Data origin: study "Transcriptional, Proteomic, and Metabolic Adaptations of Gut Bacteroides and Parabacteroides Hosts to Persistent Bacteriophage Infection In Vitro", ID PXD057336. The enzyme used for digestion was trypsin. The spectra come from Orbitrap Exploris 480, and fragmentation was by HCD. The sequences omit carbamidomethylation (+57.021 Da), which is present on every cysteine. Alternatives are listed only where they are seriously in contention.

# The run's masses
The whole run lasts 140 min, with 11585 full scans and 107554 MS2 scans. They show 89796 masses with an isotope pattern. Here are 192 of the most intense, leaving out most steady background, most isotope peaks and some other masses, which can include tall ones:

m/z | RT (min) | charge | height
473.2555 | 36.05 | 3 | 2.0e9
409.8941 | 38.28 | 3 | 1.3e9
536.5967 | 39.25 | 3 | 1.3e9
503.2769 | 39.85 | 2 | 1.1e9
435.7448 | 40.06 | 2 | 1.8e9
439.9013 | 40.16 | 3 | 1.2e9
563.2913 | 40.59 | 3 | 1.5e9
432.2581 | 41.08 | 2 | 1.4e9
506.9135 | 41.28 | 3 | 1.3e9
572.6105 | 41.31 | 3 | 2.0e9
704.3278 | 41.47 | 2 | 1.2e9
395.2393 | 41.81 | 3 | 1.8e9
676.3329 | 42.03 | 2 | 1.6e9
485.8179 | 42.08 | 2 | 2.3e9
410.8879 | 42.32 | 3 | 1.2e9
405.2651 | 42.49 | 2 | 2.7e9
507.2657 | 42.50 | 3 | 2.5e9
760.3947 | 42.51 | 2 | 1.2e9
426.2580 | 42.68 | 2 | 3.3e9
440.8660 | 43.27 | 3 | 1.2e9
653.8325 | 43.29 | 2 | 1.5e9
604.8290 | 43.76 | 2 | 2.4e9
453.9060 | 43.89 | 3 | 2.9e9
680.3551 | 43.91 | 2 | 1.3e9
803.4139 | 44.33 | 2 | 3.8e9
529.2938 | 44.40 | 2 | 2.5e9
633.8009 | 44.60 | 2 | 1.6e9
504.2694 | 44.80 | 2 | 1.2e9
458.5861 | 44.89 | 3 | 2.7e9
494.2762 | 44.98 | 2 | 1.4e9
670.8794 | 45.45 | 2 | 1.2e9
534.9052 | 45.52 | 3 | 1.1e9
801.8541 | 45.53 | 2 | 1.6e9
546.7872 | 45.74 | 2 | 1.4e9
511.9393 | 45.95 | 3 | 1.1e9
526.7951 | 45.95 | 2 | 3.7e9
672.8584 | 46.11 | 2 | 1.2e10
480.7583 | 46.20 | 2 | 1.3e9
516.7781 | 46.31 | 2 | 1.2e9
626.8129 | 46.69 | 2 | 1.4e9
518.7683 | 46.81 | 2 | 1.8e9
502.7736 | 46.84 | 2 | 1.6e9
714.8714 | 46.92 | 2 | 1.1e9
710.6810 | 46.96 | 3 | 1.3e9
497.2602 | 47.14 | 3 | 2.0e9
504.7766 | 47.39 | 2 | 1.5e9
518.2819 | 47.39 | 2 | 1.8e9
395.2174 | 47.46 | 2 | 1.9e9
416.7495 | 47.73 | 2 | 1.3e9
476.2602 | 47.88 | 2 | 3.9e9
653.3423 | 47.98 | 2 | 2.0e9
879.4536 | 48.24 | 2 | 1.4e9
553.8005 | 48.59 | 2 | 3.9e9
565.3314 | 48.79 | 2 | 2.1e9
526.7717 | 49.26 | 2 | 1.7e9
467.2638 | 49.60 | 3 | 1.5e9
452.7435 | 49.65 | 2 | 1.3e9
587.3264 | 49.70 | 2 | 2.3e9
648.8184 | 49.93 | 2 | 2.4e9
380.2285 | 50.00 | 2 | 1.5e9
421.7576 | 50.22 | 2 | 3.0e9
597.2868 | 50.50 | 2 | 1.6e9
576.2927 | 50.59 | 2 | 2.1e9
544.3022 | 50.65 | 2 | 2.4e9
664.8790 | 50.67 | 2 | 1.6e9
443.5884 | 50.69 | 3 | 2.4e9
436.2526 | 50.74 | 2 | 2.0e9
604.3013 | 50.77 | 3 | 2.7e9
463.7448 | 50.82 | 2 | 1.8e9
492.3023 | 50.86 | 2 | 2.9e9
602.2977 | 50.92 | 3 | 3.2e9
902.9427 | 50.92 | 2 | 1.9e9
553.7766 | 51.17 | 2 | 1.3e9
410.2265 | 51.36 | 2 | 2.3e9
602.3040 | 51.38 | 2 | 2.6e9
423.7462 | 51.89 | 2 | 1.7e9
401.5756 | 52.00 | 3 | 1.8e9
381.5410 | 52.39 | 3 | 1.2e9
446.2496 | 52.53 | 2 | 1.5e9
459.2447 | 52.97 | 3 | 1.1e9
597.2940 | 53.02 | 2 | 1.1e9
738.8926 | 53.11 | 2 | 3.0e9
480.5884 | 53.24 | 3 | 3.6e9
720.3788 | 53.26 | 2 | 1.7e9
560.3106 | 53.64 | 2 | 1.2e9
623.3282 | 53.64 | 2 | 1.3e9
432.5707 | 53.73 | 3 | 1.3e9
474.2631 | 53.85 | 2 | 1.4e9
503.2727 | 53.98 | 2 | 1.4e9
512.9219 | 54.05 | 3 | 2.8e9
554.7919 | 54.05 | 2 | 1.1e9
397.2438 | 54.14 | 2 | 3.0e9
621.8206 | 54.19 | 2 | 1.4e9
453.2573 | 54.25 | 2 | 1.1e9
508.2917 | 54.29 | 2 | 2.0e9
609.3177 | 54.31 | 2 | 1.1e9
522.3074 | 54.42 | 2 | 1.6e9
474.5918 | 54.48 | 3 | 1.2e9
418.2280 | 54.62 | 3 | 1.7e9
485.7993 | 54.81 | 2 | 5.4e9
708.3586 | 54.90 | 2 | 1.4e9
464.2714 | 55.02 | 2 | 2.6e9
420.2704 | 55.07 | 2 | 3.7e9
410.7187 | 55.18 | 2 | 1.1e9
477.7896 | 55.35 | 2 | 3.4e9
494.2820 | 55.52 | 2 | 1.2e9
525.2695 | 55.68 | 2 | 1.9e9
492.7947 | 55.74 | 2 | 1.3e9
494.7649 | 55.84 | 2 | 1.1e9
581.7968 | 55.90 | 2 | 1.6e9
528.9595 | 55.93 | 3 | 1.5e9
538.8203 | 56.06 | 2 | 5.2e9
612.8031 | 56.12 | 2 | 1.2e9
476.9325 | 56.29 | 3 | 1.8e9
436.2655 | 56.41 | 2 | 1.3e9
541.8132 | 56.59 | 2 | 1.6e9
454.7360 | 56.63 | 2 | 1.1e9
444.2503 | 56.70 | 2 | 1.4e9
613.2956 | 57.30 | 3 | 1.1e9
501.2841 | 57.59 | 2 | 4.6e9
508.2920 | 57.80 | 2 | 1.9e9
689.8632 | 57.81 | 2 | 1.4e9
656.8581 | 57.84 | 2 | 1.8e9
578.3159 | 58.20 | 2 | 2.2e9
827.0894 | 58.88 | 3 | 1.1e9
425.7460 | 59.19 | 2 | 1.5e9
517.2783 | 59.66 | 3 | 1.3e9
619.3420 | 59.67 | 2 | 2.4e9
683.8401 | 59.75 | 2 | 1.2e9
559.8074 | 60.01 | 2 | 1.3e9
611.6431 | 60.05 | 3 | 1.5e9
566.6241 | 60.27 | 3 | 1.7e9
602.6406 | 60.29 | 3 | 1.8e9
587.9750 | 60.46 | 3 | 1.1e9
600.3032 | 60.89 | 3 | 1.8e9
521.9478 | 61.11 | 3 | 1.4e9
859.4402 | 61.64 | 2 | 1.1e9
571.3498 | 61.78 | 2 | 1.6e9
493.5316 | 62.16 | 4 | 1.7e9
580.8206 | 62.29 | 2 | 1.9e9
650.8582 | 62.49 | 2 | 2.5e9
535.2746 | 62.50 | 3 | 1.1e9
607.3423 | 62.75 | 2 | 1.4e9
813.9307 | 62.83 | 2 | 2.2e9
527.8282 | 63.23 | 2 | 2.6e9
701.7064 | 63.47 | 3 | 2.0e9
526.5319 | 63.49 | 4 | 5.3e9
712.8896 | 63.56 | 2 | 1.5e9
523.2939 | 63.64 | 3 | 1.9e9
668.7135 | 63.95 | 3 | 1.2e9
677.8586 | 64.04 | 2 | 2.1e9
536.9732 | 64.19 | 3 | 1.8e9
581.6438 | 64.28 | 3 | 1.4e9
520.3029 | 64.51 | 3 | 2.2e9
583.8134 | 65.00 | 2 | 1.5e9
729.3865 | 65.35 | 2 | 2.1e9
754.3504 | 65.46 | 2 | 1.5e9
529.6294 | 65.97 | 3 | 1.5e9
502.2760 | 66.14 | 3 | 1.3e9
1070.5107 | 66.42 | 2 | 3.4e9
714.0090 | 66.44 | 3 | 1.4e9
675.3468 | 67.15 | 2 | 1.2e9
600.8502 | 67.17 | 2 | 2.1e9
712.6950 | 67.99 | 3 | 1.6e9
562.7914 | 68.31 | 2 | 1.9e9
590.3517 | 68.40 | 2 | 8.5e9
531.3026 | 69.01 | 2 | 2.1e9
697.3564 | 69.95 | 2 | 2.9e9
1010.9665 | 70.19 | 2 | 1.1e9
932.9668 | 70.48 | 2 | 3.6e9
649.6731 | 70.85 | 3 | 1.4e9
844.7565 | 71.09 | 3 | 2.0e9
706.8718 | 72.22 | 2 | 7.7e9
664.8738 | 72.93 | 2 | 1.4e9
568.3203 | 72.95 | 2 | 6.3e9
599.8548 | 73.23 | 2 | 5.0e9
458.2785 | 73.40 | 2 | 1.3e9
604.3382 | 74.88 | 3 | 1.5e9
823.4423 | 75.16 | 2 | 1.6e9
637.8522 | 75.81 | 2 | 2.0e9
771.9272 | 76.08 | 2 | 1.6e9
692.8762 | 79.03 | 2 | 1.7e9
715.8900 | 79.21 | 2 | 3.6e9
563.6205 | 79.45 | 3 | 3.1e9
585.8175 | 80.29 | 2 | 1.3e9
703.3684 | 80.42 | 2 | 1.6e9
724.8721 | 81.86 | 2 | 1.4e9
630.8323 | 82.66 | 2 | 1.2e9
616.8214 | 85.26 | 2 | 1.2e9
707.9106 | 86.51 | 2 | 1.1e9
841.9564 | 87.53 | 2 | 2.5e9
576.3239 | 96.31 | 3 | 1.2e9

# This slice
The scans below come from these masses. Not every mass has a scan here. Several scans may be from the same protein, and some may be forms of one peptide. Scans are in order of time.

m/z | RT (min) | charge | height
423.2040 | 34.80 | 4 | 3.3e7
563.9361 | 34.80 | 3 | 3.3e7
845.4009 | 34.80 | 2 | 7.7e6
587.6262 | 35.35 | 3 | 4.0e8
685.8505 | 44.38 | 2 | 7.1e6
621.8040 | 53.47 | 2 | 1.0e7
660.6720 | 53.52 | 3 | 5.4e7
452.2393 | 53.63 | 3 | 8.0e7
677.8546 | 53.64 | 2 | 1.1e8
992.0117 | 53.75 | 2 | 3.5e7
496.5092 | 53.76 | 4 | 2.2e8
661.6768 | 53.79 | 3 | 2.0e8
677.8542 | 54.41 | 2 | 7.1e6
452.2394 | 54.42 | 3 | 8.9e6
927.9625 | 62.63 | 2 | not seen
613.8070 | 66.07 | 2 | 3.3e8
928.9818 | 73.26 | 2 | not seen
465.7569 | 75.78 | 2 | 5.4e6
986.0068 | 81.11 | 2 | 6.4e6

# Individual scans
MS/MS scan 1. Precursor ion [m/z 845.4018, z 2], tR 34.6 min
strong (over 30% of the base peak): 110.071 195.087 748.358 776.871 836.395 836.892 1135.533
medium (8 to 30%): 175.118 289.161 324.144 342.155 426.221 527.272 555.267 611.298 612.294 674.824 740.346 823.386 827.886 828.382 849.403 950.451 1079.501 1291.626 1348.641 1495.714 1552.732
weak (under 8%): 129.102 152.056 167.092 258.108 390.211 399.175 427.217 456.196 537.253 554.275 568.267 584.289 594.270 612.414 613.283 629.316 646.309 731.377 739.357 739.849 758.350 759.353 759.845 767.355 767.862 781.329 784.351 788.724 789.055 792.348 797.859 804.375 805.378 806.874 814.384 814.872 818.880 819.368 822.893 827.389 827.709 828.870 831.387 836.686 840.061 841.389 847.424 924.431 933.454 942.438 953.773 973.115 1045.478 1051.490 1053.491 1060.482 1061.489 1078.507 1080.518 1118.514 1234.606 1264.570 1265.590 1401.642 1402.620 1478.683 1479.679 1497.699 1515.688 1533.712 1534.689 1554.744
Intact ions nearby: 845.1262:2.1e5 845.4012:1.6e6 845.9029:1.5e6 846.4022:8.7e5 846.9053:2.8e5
Ranked matches:
1. HGFGGVGQTTHGQHNR 0.99
Protein: a variant or close relative of Large ribosomal subunit protein uL3 (rplC, A0A139L2X3, Bacteroides intestinalis)
Peak assignments:
110.071 immonium H
167.092 a2
175.118 y1
195.087 b2
289.161 y2
324.144 b3-H2O
342.155 b3
399.175 b4
426.221 y3
456.196 b5
527.272 a6
537.253 b6-H2O
554.275 y4
555.267 b6
568.267 y10++
584.289 a7
594.270 b7-H2O
611.298 y5
612.294 b7
646.309 y12++
674.824 y13++
739.357 y14-H2O++
739.849 y14-NH3++
740.346 b8
748.358 y6
758.350 b15++
767.862 y15-H2O++
776.871 y15++
823.386 b9-H2O
831.387 y7-H2O
836.395 precursor-H2O++
836.892 precursor-NH3++
841.389 b9
849.403 y7
924.431 b10-H2O
942.438 b10
950.451 y8
1060.482 y9-H2O
1061.489 b11-H2O
1078.507 y9
1079.501 b11
1118.514 b12-H2O
1135.533 y10
1234.606 y11
1264.570 b13
1291.626 y12
1348.641 y13
1401.642 b14
1478.683 y14-NH3
1479.679 y14-NH3 isotope
1495.714 y14
1515.688 b15
1552.732 y15

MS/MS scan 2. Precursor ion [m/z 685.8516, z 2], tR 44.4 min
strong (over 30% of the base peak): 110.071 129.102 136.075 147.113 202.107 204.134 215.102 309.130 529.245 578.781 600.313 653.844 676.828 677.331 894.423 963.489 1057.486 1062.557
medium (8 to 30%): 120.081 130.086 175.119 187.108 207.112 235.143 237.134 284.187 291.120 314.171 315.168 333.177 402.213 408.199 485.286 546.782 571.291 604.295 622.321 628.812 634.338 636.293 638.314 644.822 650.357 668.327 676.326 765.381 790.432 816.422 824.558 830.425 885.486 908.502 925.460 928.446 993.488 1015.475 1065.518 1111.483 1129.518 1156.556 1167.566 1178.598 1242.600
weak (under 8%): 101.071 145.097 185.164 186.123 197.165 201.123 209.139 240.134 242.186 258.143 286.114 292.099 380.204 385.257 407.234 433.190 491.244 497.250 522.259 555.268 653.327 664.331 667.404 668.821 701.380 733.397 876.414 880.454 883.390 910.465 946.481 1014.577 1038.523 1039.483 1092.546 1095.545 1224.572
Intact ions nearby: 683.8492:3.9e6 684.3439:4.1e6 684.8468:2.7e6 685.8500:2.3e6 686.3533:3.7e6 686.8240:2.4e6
Ranked matches:
1. KIGM[Oxidation]TSVFSAEGK 0.99
Protein: Large ribosomal subunit protein uL3 (rplC, A0A139L2X3, Bacteroides intestinalis)
Peak assignments:
120.081 immonium F
129.102 y1-H2O
130.086 y1-NH3
147.113 y1
186.123 y2-H2O
187.108 y2-NH3
204.134 y2
242.186 b2
315.168 y3-H2O
333.177 y3
491.244 y5
638.314 y6
677.331 precursor-NH3++
733.397 b7
880.454 b8
925.460 y9
1038.523 b10
1065.518 y11-CH4SO
1129.518 y11
1167.566 b11
1178.598 y12-CH4SO
1242.600 y12
Probable co-eluting peptide: VDVYEDKDM[Oxidation]LK, charge 2, m/z 685.82; its peaks: b2 215.102, b3 314.171, y3 407.234, y4 522.259, y5 650.357, y6 765.381, y7 894.423, y8 1057.486, y9 1156.556

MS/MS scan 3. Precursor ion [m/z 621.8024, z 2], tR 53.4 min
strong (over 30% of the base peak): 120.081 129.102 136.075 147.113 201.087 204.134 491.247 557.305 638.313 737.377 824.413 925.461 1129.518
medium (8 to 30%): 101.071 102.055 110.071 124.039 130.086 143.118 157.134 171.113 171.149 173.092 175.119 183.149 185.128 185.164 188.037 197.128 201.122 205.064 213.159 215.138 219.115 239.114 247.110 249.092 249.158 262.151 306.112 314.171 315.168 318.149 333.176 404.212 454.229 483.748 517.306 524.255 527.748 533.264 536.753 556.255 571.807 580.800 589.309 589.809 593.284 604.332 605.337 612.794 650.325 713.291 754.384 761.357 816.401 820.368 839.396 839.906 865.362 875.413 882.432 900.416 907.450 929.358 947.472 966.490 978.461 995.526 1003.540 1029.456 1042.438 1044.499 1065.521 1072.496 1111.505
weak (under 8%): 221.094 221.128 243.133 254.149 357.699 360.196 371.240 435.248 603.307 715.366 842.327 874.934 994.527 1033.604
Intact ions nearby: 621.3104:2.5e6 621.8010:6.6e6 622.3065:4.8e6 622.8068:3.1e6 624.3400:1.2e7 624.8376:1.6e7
Against scan 2, the neutral mass is about 128.10 Da lighter. Shared peaks include scan 2's y1, y2, y3, y5, y6, y9 and y11.
Ranked matches:
1. IGM[Oxidation]TSVFSAEGK 0.99
Protein: Large ribosomal subunit protein uL3 (rplC, A0A139L2X3, Bacteroides intestinalis)
Peak assignments:
102.055 immonium E
120.081 immonium F
129.102 y1-H2O
130.086 y1-NH3
143.118 a2
147.113 y1
171.113 b2
204.134 y2
254.149 b3-CH4SO
306.112 int GM[Oxidation]T
315.168 y3-H2O
318.149 b3
333.176 y3
404.212 y4
454.229 y9-H2O++
491.247 y5
527.748 y10-H2O++
536.753 y10++
556.255 y11-H2O++
589.809 precursor-CH4SO++
612.794 precursor-H2O++
638.313 y6
737.377 y7
824.413 y8
839.396 b8
907.450 y9-H2O
925.461 y9
1065.521 y11-CH4SO
1072.496 y10
1111.505 y11-H2O
1129.518 y11

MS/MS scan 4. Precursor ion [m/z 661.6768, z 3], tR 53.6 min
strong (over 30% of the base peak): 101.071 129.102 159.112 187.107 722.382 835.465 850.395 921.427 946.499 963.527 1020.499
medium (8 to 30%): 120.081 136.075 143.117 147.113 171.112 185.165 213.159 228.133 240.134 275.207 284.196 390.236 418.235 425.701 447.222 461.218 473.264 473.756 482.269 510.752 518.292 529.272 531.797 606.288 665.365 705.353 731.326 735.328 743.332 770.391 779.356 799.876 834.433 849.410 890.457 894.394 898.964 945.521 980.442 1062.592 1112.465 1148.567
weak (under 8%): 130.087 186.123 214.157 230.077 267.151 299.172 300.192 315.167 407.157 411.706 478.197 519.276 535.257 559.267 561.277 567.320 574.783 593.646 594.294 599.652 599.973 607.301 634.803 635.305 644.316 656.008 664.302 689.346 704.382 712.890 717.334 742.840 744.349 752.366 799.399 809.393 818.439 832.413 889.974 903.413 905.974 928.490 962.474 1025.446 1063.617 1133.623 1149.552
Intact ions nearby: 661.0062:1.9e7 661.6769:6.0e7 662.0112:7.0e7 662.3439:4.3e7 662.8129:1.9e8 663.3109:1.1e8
Ranked matches:
1. SVEKDGYAAVQLGFQDKK 0.99
Protein: Large ribosomal subunit protein uL3 (rplC, A0A139L2X3, Bacteroides intestinalis)
Peak assignments:
101.071 immonium Q
120.081 immonium F
129.102 y1-H2O
130.087 y1-NH3
136.075 immonium Y
143.117 int AV-CO
147.113 y1
159.112 a2
171.112 int AV
187.107 b2
228.133 int VQ
275.207 y2
299.172 int AVQ
390.236 y3
407.157 int DGYA
418.235 y7++
425.701 b8++
461.218 b9++
473.264 y8-H2O++
473.756 y8-NH3++
482.269 y8++
510.752 b10++
518.292 y4
531.797 y9++
559.267 b5
567.320 y10++
574.783 b11++
656.008 precursor-NH3+++
665.365 y5
704.382 y6-H2O
705.353 y6-NH3
712.890 y13++
722.382 y6
770.391 y14++
779.356 b7
818.439 y7-NH3
834.433 y15++
835.465 y7
850.395 b8
890.457 y16-NH3++
898.964 y16++
903.413 b9-H2O
921.427 b9
945.521 y8-H2O
946.499 y8-NH3
963.527 y8
1020.499 b10
1062.592 y9
1133.623 y10
1148.567 b11

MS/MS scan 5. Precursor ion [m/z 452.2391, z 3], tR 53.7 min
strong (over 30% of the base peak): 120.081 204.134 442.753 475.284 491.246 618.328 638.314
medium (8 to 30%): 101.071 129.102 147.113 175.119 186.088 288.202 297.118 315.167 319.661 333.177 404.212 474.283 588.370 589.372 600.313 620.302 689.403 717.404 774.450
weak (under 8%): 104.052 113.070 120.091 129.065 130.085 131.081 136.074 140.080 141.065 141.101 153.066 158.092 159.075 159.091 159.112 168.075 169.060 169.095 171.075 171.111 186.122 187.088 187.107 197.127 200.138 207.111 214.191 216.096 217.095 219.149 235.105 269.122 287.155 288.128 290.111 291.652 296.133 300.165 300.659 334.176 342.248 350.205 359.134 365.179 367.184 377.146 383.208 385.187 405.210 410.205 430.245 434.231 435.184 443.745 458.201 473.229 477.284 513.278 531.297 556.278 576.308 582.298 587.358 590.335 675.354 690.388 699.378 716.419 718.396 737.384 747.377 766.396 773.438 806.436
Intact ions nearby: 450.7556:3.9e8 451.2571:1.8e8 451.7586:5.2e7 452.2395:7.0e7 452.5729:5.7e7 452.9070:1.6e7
Compared with scan 2, the neutral mass is about 15.99 Da lighter. Shared peaks include that scan's y1, y2, y3, y5 and y6.
Ranked matches:
1. KIGMTSVFSAEGK 0.99
Protein: Large ribosomal subunit protein uL3 (rplC, A0A139L2X3, Bacteroides intestinalis)
Peak assignments:
104.052 immonium M
120.081 immonium F
129.102 y1-H2O
130.085 y1-NH3
131.081 int SA-CO
141.065 int SA-H2O
141.101 b3-H2O++
147.113 y1
159.075 int SA
171.111 int IG
186.122 y2-H2O
187.107 y2-NH3
204.134 y2
214.191 a2
300.659 b6-H2O++
315.167 y3-H2O
319.661 y6++
333.177 y3
334.176 int SVF
377.146 int GMTS
404.212 y4
405.210 int VFSA
430.245 b4
435.184 int FSAE
491.246 y5
531.297 b5
590.335 a6
600.313 b6-H2O
618.328 b6
620.302 y6-H2O
638.314 y6
737.384 y7

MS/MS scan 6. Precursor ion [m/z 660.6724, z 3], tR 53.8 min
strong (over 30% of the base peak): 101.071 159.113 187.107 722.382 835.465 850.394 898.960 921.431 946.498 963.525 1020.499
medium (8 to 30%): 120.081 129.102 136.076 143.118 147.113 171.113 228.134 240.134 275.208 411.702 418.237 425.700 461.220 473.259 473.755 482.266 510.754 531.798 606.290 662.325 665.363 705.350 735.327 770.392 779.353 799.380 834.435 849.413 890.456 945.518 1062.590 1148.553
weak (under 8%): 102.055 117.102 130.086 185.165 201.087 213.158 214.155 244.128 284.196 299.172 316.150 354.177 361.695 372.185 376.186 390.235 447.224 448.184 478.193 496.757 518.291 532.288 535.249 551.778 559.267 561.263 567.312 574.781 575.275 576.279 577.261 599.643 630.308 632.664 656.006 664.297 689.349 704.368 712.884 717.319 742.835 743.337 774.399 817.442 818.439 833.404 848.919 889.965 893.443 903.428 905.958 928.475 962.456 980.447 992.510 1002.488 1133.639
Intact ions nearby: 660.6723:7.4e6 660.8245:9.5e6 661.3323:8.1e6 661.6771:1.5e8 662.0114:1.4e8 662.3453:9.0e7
Ranked matches: none found

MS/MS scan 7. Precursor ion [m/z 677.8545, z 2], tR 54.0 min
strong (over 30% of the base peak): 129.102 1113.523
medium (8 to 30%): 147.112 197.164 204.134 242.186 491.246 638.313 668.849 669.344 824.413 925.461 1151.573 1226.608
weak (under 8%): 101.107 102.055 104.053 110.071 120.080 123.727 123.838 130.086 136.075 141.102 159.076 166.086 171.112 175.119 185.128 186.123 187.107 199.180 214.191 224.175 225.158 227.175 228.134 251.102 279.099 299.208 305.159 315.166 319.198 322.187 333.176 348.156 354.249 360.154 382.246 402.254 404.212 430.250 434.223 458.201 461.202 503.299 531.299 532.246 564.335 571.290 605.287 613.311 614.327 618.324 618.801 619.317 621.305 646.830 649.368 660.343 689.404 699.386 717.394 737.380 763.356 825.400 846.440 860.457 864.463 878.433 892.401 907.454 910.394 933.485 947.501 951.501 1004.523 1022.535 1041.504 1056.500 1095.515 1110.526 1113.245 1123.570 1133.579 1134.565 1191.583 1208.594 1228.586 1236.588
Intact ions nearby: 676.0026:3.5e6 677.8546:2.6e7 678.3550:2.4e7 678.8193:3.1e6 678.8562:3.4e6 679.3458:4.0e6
Same neutral mass as scan 5, at another charge and at about the same time. Shared peaks include scan 5's b6, y1, y2, y3, y4, y5, y6 and y7.
Ranked matches:
1. KIGMTSVFSAEGK 0.99
Protein: Large ribosomal subunit protein uL3 (rplC, A0A139L2X3, Bacteroides intestinalis)
Peak assignments:
101.107 a1
102.055 immonium E
104.053 immonium M
120.080 immonium F
129.102 y1-H2O
130.086 y1-NH3
147.112 y1
159.076 int SA
171.112 int IG
186.123 y2-H2O
187.107 y2-NH3
204.134 y2
214.191 a2
224.175 b2-H2O
225.158 b2-NH3
242.186 b2
299.208 b3
315.166 y3-H2O
333.176 y3
402.254 a4
404.212 y4
430.250 b4
491.246 y5
503.299 a5
531.299 b5
618.324 b6
638.313 y6
668.849 precursor-H2O++
669.344 precursor-NH3++
689.404 a7
699.386 b7-H2O
717.394 b7
737.380 y7
824.413 y8
864.463 b8
907.454 y9-H2O
925.461 y9
933.485 b9-H2O
951.501 b9
1004.523 b10-H2O
1022.535 b10
1056.500 y10
1095.515 y11-H2O
1113.523 y11
1151.573 b11
1208.594 b12
1226.608 y12

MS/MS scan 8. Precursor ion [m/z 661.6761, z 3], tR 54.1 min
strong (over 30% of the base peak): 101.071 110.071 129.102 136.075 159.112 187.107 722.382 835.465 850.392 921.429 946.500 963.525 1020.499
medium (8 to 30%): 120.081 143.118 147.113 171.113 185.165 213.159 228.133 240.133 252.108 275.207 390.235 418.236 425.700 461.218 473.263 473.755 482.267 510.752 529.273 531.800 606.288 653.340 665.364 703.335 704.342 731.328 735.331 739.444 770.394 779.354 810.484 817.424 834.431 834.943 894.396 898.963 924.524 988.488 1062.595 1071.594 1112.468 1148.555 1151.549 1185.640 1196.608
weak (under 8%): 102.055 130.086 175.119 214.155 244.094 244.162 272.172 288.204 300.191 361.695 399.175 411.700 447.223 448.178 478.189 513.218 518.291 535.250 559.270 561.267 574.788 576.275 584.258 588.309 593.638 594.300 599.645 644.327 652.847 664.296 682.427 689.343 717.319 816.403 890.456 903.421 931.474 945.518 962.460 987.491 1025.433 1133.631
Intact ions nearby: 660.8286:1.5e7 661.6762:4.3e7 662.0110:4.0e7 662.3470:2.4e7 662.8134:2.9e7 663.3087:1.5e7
Same precursor as scan 4 and at about the same time. The peaks in common include that scan's y7++, y8, y8++, y9, y9++, y10, y14++ and y16++.
Ranked matches:
1. SVEKDGYAAVQLGFQDKK 0.99
Protein: Large ribosomal subunit protein uL3 (rplC, A0A139L2X3, Bacteroides intestinalis)
Peak assignments:
101.071 immonium Q
102.055 immonium E
120.081 immonium F
129.102 y1-H2O
130.086 y1-NH3
136.075 immonium Y
143.118 int AV-CO
147.113 y1
159.112 a2
171.113 int AV
187.107 b2
228.133 int VQ
244.094 int QD
275.207 y2
361.695 y6++
390.235 y3
418.236 y7++
425.700 b8++
461.218 b9++
473.263 y8-H2O++
473.755 y8-NH3++
482.267 y8++
510.752 b10++
518.291 y4
531.800 y9++
559.270 b5
599.645 y16+++
665.364 y5
722.382 y6
770.394 y14++
779.354 b7
835.465 y7
850.392 b8
898.963 y16++
903.421 b9-H2O
921.429 b9
945.518 y8-H2O
946.500 y8-NH3
963.525 y8
1020.499 b10
1062.595 y9
1133.631 y10
1148.555 b11
Probable co-eluting peptide: HNFNAGPSILPR, charge 2, m/z 661.85; its peaks: y1 175.119, b2 252.108, y2 272.172, b3 399.175, b4 513.218, b5 584.258, y6 682.427, y7 739.444, y8 810.484, y9 924.524, y10 1071.594, y11 1185.640

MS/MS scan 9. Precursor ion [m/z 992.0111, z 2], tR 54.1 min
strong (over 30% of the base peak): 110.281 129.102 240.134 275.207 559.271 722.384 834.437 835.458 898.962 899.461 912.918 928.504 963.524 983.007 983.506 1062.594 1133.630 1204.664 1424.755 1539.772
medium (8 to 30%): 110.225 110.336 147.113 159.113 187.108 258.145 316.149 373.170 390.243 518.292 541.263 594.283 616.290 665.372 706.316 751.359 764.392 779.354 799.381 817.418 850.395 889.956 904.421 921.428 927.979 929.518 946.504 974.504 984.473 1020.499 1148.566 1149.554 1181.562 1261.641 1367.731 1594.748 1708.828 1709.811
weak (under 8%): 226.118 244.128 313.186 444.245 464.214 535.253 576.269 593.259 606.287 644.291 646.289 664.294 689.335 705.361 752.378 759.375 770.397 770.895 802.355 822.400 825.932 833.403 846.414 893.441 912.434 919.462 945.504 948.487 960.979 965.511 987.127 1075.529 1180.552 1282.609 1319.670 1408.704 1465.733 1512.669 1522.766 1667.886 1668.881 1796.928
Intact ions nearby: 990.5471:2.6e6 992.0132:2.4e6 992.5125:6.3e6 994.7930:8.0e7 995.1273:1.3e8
The same neutral mass as scan 4, at another charge and at about the same time. Recurring here: that scan's y6, y7, y8, y9, y10, y14++, y15++ and y16++.
Ranked matches:
1. SVEKDGYAAVQLGFQDKK 0.99
Protein: Large ribosomal subunit protein uL3 (rplC, A0A139L2X3, Bacteroides intestinalis)
Peak assignments:
129.102 y1-H2O
147.113 y1
159.113 a2
187.108 b2
240.134 int EK-H2O
244.128 int KD
258.145 int EK
275.207 y2
316.149 b3
373.170 int EKD
444.245 b4
464.214 int KDGY
518.292 y4
541.263 b5-H2O
559.271 b5
616.290 b6
705.361 y6-NH3
722.384 y6
751.359 a7
770.397 y14++
770.895 y14++ isotope
779.354 b7
822.400 a8
825.932 y15-NH3++
834.437 y15++
835.458 y7
850.395 b8
889.956 y16-H2O++
893.441 a9
898.962 y16++
899.461 y16++ isotope
921.428 b9
945.504 y8-H2O
946.504 y8-NH3
948.487 y17++
963.524 y8
983.007 precursor-H2O++
983.506 precursor-NH3++
1020.499 b10
1062.594 y9
1133.630 y10
1148.566 b11
1204.664 y11
1261.641 b12
1367.731 y12
1424.755 y13
1465.733 b14
1522.766 y14-NH3
1539.772 y14
1667.886 y15
1668.881 y15 isotope
1708.828 b16
1796.928 y16

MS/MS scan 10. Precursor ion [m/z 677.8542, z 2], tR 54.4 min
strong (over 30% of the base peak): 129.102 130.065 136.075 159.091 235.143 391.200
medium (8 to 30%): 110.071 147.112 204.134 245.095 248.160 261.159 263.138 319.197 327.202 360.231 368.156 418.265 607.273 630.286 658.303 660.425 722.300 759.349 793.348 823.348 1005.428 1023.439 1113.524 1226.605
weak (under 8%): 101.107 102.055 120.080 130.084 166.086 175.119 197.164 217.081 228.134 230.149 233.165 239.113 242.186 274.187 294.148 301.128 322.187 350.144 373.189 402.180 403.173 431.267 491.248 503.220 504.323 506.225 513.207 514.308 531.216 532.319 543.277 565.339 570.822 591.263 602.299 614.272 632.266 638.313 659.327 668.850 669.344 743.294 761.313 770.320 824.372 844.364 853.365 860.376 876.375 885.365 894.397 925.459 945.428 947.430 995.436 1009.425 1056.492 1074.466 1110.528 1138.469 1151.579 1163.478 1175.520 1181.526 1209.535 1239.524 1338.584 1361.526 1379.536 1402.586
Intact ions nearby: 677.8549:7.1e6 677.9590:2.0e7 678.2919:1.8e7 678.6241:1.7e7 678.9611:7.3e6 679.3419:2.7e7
The same precursor as scan 7 and at about the same time. Shared peaks include that scan's y1, y2, y5, y6, y9, y10, y11 and y12.
Ranked matches:
1. KIGMTSVFSAEGK 0.90
Protein: Large ribosomal subunit protein uL3 (rplC, A0A139L2X3, Bacteroides intestinalis)
Peak assignments:
101.107 a1
102.055 immonium E
120.080 immonium F
129.102 y1-H2O
130.084 y1-NH3
147.112 y1
204.134 y2
242.186 b2
491.248 y5
638.313 y6
668.850 precursor-H2O++
669.344 precursor-NH3++
925.459 y9
1056.492 y10
1113.524 y11
1151.579 b11
1226.605 y12
Probable co-eluting peptide: YVETHYTEWTDTDPM[Oxidation]K, charge 3, m/z 677.96; its peaks: b2 263.138, y2 294.148, y3 391.200, y4 506.225, y5 607.273, b5 630.286, y6 722.300, b6 793.348, y7 823.348, b7 894.397, y8 1009.425, b8 1023.439, y9 1138.469, y10 1239.524, y11 1402.586

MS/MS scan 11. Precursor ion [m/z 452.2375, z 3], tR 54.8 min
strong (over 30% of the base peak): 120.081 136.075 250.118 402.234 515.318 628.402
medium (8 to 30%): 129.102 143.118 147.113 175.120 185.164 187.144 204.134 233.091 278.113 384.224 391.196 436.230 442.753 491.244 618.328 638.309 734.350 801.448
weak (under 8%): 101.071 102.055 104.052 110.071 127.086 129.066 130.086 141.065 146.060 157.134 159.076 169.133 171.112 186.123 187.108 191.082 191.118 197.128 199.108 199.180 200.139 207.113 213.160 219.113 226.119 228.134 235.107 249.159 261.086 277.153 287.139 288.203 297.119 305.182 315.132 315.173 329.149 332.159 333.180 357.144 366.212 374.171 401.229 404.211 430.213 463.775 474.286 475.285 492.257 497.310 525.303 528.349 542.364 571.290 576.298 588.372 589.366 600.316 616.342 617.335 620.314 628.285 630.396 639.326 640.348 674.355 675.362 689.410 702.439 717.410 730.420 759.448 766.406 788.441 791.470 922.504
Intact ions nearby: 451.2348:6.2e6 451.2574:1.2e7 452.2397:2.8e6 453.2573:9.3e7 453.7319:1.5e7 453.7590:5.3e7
Same neutral mass as scan 10, in a different charge state and at about the same time. Recurring here: that scan's y1, y2, y5 and y6.
Ranked matches:
1. KIGMTSVFSAEGK 0.99
Protein: Large ribosomal subunit protein uL3 (rplC, A0A139L2X3, Bacteroides intestinalis)
Peak assignments:
102.055 immonium E
104.052 immonium M
120.081 immonium F
129.102 y1-H2O
130.086 y1-NH3
147.113 y1
186.123 y2-H2O
187.108 y2-NH3
204.134 y2
207.113 b4-NH3++
333.180 y3
404.211 y4
491.244 y5
576.298 b11++
600.316 b6-H2O
618.328 b6
620.314 y6-H2O
638.309 y6
717.410 b7

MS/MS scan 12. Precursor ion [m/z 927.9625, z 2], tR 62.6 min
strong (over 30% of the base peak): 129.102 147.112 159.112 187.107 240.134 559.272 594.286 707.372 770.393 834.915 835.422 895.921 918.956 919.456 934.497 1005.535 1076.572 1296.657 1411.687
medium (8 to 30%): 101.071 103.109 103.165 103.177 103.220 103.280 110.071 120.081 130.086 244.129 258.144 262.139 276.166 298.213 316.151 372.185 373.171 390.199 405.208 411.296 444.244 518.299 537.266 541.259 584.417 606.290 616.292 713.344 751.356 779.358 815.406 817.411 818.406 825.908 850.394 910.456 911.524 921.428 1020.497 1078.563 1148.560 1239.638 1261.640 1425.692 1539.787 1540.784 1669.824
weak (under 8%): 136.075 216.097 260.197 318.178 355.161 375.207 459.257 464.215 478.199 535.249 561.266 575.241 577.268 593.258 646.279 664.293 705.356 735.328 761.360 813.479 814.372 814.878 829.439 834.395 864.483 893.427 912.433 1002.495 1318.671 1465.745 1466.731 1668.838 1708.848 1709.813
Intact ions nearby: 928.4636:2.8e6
Relative to scan 8, this peptide measures about 128.10 Da lighter. Recurring here: that scan's b2, b5, b7, b8, b9, b10, b11 and y1. Moved by the same mass: that scan's y3 to 262.139 (y2 here), y4 to 390.199 (y3 here), y5 to 537.266 (y4 here), y6 to 594.286 (y5 here), y7 to 707.372 (y6 here).
Ranked matches:
1. SVEKDGYAAVQLGFQDK 0.99
Protein: Large ribosomal subunit protein uL3 (rplC, A0A139L2X3, Bacteroides intestinalis)
Peak assignments:
101.071 immonium Q
120.081 immonium F
129.102 y1-H2O
130.086 y1-NH3
136.075 immonium Y
147.112 y1
159.112 a2
187.107 b2
240.134 int EK-H2O
244.129 y2-H2O
258.144 int EK
262.139 y2
316.151 b3
372.185 y3-H2O
373.171 y3-NH3
390.199 y3
444.244 b4
464.215 int KDGY
537.266 y4
541.259 b5-H2O
559.272 b5
577.268 y5-NH3
594.286 y5
616.292 b6
707.372 y6
751.356 a7
770.393 y14++
779.358 b7
817.411 y7-H2O
818.406 y7-NH3
825.908 y15-H2O++
834.915 y15++
835.422 y7
850.394 b8
918.956 precursor-H2O++
919.456 precursor-NH3++
921.428 b9
934.497 y8
1002.495 b10-H2O
1005.535 y9
1020.497 b10
1076.572 y10
1148.560 b11
1239.638 y11
1261.640 b12
1296.657 y12
1318.671 b13
1411.687 y13
1465.745 b14
1539.787 y14
1540.784 y14 isotope
1668.838 y15

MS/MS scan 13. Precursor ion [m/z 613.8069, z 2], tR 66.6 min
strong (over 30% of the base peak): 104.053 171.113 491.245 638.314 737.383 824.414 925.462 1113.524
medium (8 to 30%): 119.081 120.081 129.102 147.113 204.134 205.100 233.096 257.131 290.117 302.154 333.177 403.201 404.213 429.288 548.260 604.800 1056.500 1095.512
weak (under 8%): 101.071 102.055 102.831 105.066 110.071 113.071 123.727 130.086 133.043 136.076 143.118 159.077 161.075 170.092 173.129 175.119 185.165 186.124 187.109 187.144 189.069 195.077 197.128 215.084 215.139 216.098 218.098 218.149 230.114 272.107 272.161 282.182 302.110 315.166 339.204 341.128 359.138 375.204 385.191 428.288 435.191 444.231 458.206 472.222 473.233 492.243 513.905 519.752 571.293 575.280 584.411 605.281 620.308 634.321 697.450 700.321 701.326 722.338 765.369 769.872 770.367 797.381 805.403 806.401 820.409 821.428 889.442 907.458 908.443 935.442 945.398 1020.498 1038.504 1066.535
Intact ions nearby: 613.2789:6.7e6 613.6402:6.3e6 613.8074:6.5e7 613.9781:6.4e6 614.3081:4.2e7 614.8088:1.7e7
Against scan 3, the neutral mass is about 15.99 Da lighter. The peaks in common include that scan's y2, y3, y4, y5, y6, y7, y8 and y9. Shifted by that mass: scan 3's b3 to 302.154, y10 to 1056.500, y11 to 1113.524.
Ranked matches:
1. IGMTSVFSAEGK 0.99
Protein: Large ribosomal subunit protein uL3 (rplC, A0A139L2X3, Bacteroides intestinalis)
Peak assignments:
102.055 immonium E
104.053 immonium M
120.081 immonium F
129.102 y1-H2O
130.086 y1-NH3
143.118 a2
147.113 y1
159.077 int SA
161.075 int GM-CO
171.113 b2
186.124 y2-H2O
187.109 y2-NH3
189.069 int GM
204.134 y2
205.100 int MT-CO
215.084 int MT-H2O
233.096 int MT
272.107 int GMT-H2O
290.117 int GMT
302.154 b3
315.166 y3-H2O
333.177 y3
375.204 a4
385.191 b4-H2O
403.201 b4
404.213 y4
435.191 int FSAE
472.222 b5-H2O
473.233 y5-H2O
491.245 y5
519.752 y10-H2O++
548.260 y11-H2O++
571.293 b6-H2O
604.800 precursor-H2O++
620.308 y6-H2O
638.314 y6
737.383 y7
806.401 y8-H2O
824.414 y8
907.458 y9-H2O
908.443 y9-NH3
925.462 y9
1056.500 y10
1095.512 y11-H2O
1113.524 y11

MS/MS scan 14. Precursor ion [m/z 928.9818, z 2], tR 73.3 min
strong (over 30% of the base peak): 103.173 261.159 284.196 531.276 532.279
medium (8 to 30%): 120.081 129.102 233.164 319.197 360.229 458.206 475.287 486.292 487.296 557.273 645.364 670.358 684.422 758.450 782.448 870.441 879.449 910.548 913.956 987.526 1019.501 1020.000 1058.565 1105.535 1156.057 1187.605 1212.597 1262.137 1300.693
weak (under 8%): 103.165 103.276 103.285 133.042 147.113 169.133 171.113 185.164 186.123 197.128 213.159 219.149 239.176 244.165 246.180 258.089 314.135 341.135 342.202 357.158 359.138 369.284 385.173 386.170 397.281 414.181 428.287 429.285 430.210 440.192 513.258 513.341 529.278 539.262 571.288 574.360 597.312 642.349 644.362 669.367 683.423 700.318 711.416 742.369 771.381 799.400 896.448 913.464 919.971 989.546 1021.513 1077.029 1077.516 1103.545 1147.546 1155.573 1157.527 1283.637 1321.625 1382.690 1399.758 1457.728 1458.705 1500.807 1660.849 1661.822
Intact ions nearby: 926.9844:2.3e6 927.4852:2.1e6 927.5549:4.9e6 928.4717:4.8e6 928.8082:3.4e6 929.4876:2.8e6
Ranked matches:
1. VPCTVIEAGPCVVTQVK 0.99
Protein: Large ribosomal subunit protein uL3 (rplC, A0A139L2X3, Bacteroides intestinalis)
Peak assignments:
129.102 y1-H2O
133.042 immonium C(cam)
147.113 y1
169.133 a2
197.128 b2
246.180 y2
342.202 int VIE
357.158 b3
359.138 int PCT
414.181 int GPCV
430.210 a4
440.192 b4-H2O
458.206 b4
475.287 y4
529.278 a5
539.262 b5-H2O
557.273 b5
571.288 int PCTVI
574.360 y5
670.358 b6
799.400 b7
870.441 b8
879.449 y16++
919.971 precursor-H2O++
987.526 y9
1058.565 y10
1187.605 y11
1300.693 y12
1382.690 b13
1399.758 y13
1500.807 y14
1660.849 y15

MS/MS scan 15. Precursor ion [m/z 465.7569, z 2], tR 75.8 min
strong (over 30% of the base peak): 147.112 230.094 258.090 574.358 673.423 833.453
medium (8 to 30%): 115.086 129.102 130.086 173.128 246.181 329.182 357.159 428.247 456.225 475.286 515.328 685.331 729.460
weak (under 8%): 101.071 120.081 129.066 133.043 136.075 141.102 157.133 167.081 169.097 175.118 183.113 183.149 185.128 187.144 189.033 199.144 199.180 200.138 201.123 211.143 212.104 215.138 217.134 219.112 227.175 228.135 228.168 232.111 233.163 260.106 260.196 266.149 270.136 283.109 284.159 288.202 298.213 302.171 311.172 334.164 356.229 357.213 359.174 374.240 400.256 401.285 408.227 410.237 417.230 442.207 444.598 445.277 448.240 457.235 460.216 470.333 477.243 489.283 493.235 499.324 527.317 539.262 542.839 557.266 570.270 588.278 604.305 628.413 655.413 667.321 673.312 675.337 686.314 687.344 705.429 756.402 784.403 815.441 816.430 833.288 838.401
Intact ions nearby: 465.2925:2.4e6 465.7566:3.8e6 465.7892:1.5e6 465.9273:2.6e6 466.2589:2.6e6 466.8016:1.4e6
Compared with scan 14, the neutral mass is about 926.45 Da lighter. The peaks in common include that scan's y1, y2, y4 and y5. Moved by the same mass: scan 14's y12 to 374.240 (y3 here).
Ranked matches:
1. PCVVTQVK 0.99
Protein: Large ribosomal subunit protein uL3 (rplC, A0A139L2X3, Bacteroides intestinalis)
Peak assignments:
101.071 immonium Q
129.102 y1-H2O
130.086 y1-NH3
133.043 immonium C(cam)
147.112 y1
173.128 int VT-CO
183.113 int VT-H2O
199.144 int VV
200.138 int QV-CO
201.123 int VT
228.135 int QV
228.168 y2-H2O
230.094 a2
232.111 int CV-CO
246.181 y2
258.090 b2
260.106 int CV
311.172 int VTQ-H2O
329.182 int VTQ
356.229 y3-H2O
357.159 b3
357.213 y3-NH3
359.174 int CVV
374.240 y3
408.227 y7-H2O++
417.230 y7++
428.247 int VVTQ
456.225 b4
475.286 y4
539.262 b5-H2O
574.358 y5
655.413 y6-H2O
667.321 b6-H2O
673.423 y6
685.331 b6
756.402 a7
784.403 b7
815.441 y7-H2O
816.430 y7-NH3
833.453 y7

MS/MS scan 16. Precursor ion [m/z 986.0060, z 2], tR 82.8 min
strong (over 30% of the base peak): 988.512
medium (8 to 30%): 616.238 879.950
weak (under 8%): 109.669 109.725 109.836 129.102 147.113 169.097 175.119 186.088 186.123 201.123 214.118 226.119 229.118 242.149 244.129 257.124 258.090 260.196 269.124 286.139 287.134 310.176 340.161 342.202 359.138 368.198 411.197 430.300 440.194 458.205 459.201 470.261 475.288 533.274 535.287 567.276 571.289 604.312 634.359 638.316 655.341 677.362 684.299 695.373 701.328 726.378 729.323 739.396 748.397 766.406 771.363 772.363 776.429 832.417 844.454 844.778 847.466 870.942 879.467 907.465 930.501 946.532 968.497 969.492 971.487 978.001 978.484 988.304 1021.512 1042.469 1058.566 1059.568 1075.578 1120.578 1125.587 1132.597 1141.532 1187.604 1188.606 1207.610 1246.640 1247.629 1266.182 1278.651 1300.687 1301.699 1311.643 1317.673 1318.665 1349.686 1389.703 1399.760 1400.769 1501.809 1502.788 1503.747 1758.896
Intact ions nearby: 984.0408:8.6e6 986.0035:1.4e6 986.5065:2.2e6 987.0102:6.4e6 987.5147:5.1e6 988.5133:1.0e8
Compared with scan 14, this peptide measures about 114.05 Da heavier. Recurring here: scan 14's y1, y4, y10, y11, y12 and y13.
Ranked matches:
1. NVPCTVIEAGPCVVTQVK 0.90
Protein: Large ribosomal subunit protein uL3 (rplC, A0A139L2X3, Bacteroides intestinalis)
Peak assignments:
129.102 y1-H2O
147.113 y1
186.123 a2
214.118 b2
475.288 y4
870.942 y16-NH3++
930.501 y8
1058.566 y10
1059.568 y10 isotope
1187.604 y11
1188.606 y11 isotope
1300.687 y12
1399.760 y13
1400.769 y13 isotope

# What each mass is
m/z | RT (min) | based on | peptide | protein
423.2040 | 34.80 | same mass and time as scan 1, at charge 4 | HGFGGVGQTTHGQHNR | a variant or close relative of rplC
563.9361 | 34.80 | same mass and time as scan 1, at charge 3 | HGFGGVGQTTHGQHNR | a variant or close relative of rplC
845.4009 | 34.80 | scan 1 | HGFGGVGQTTHGQHNR | a variant or close relative of rplC
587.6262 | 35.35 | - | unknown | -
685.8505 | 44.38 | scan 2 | KIGM[Oxidation]TSVFSAEGK | rplC
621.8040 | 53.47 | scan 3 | IGM[Oxidation]TSVFSAEGK | rplC
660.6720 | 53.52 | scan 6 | unknown | -
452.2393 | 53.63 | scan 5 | KIGMTSVFSAEGK | rplC
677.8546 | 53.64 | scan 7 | KIGMTSVFSAEGK | rplC
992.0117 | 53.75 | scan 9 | SVEKDGYAAVQLGFQDKK | rplC
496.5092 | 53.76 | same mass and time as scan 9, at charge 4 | SVEKDGYAAVQLGFQDKK | rplC
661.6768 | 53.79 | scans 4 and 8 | SVEKDGYAAVQLGFQDKK | rplC
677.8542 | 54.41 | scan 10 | KIGMTSVFSAEGK | rplC
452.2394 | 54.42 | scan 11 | KIGMTSVFSAEGK | rplC
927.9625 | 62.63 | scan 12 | SVEKDGYAAVQLGFQDK | rplC
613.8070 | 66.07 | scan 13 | IGMTSVFSAEGK | rplC
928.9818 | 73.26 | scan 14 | VPCTVIEAGPCVVTQVK | rplC
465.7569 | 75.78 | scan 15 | PCVVTQVK | rplC
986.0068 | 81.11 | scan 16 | NVPCTVIEAGPCVVTQVK | rplC

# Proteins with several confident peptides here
- Scans 1, 2, 3, 4, 5, 7, 8, 9, 10, 11, 12, 13, 14, 15 and 16: 8 peptides of Large ribosomal subunit protein uL3 (rplC, A0A139L2X3, Bacteroides intestinalis) or of its close relatives.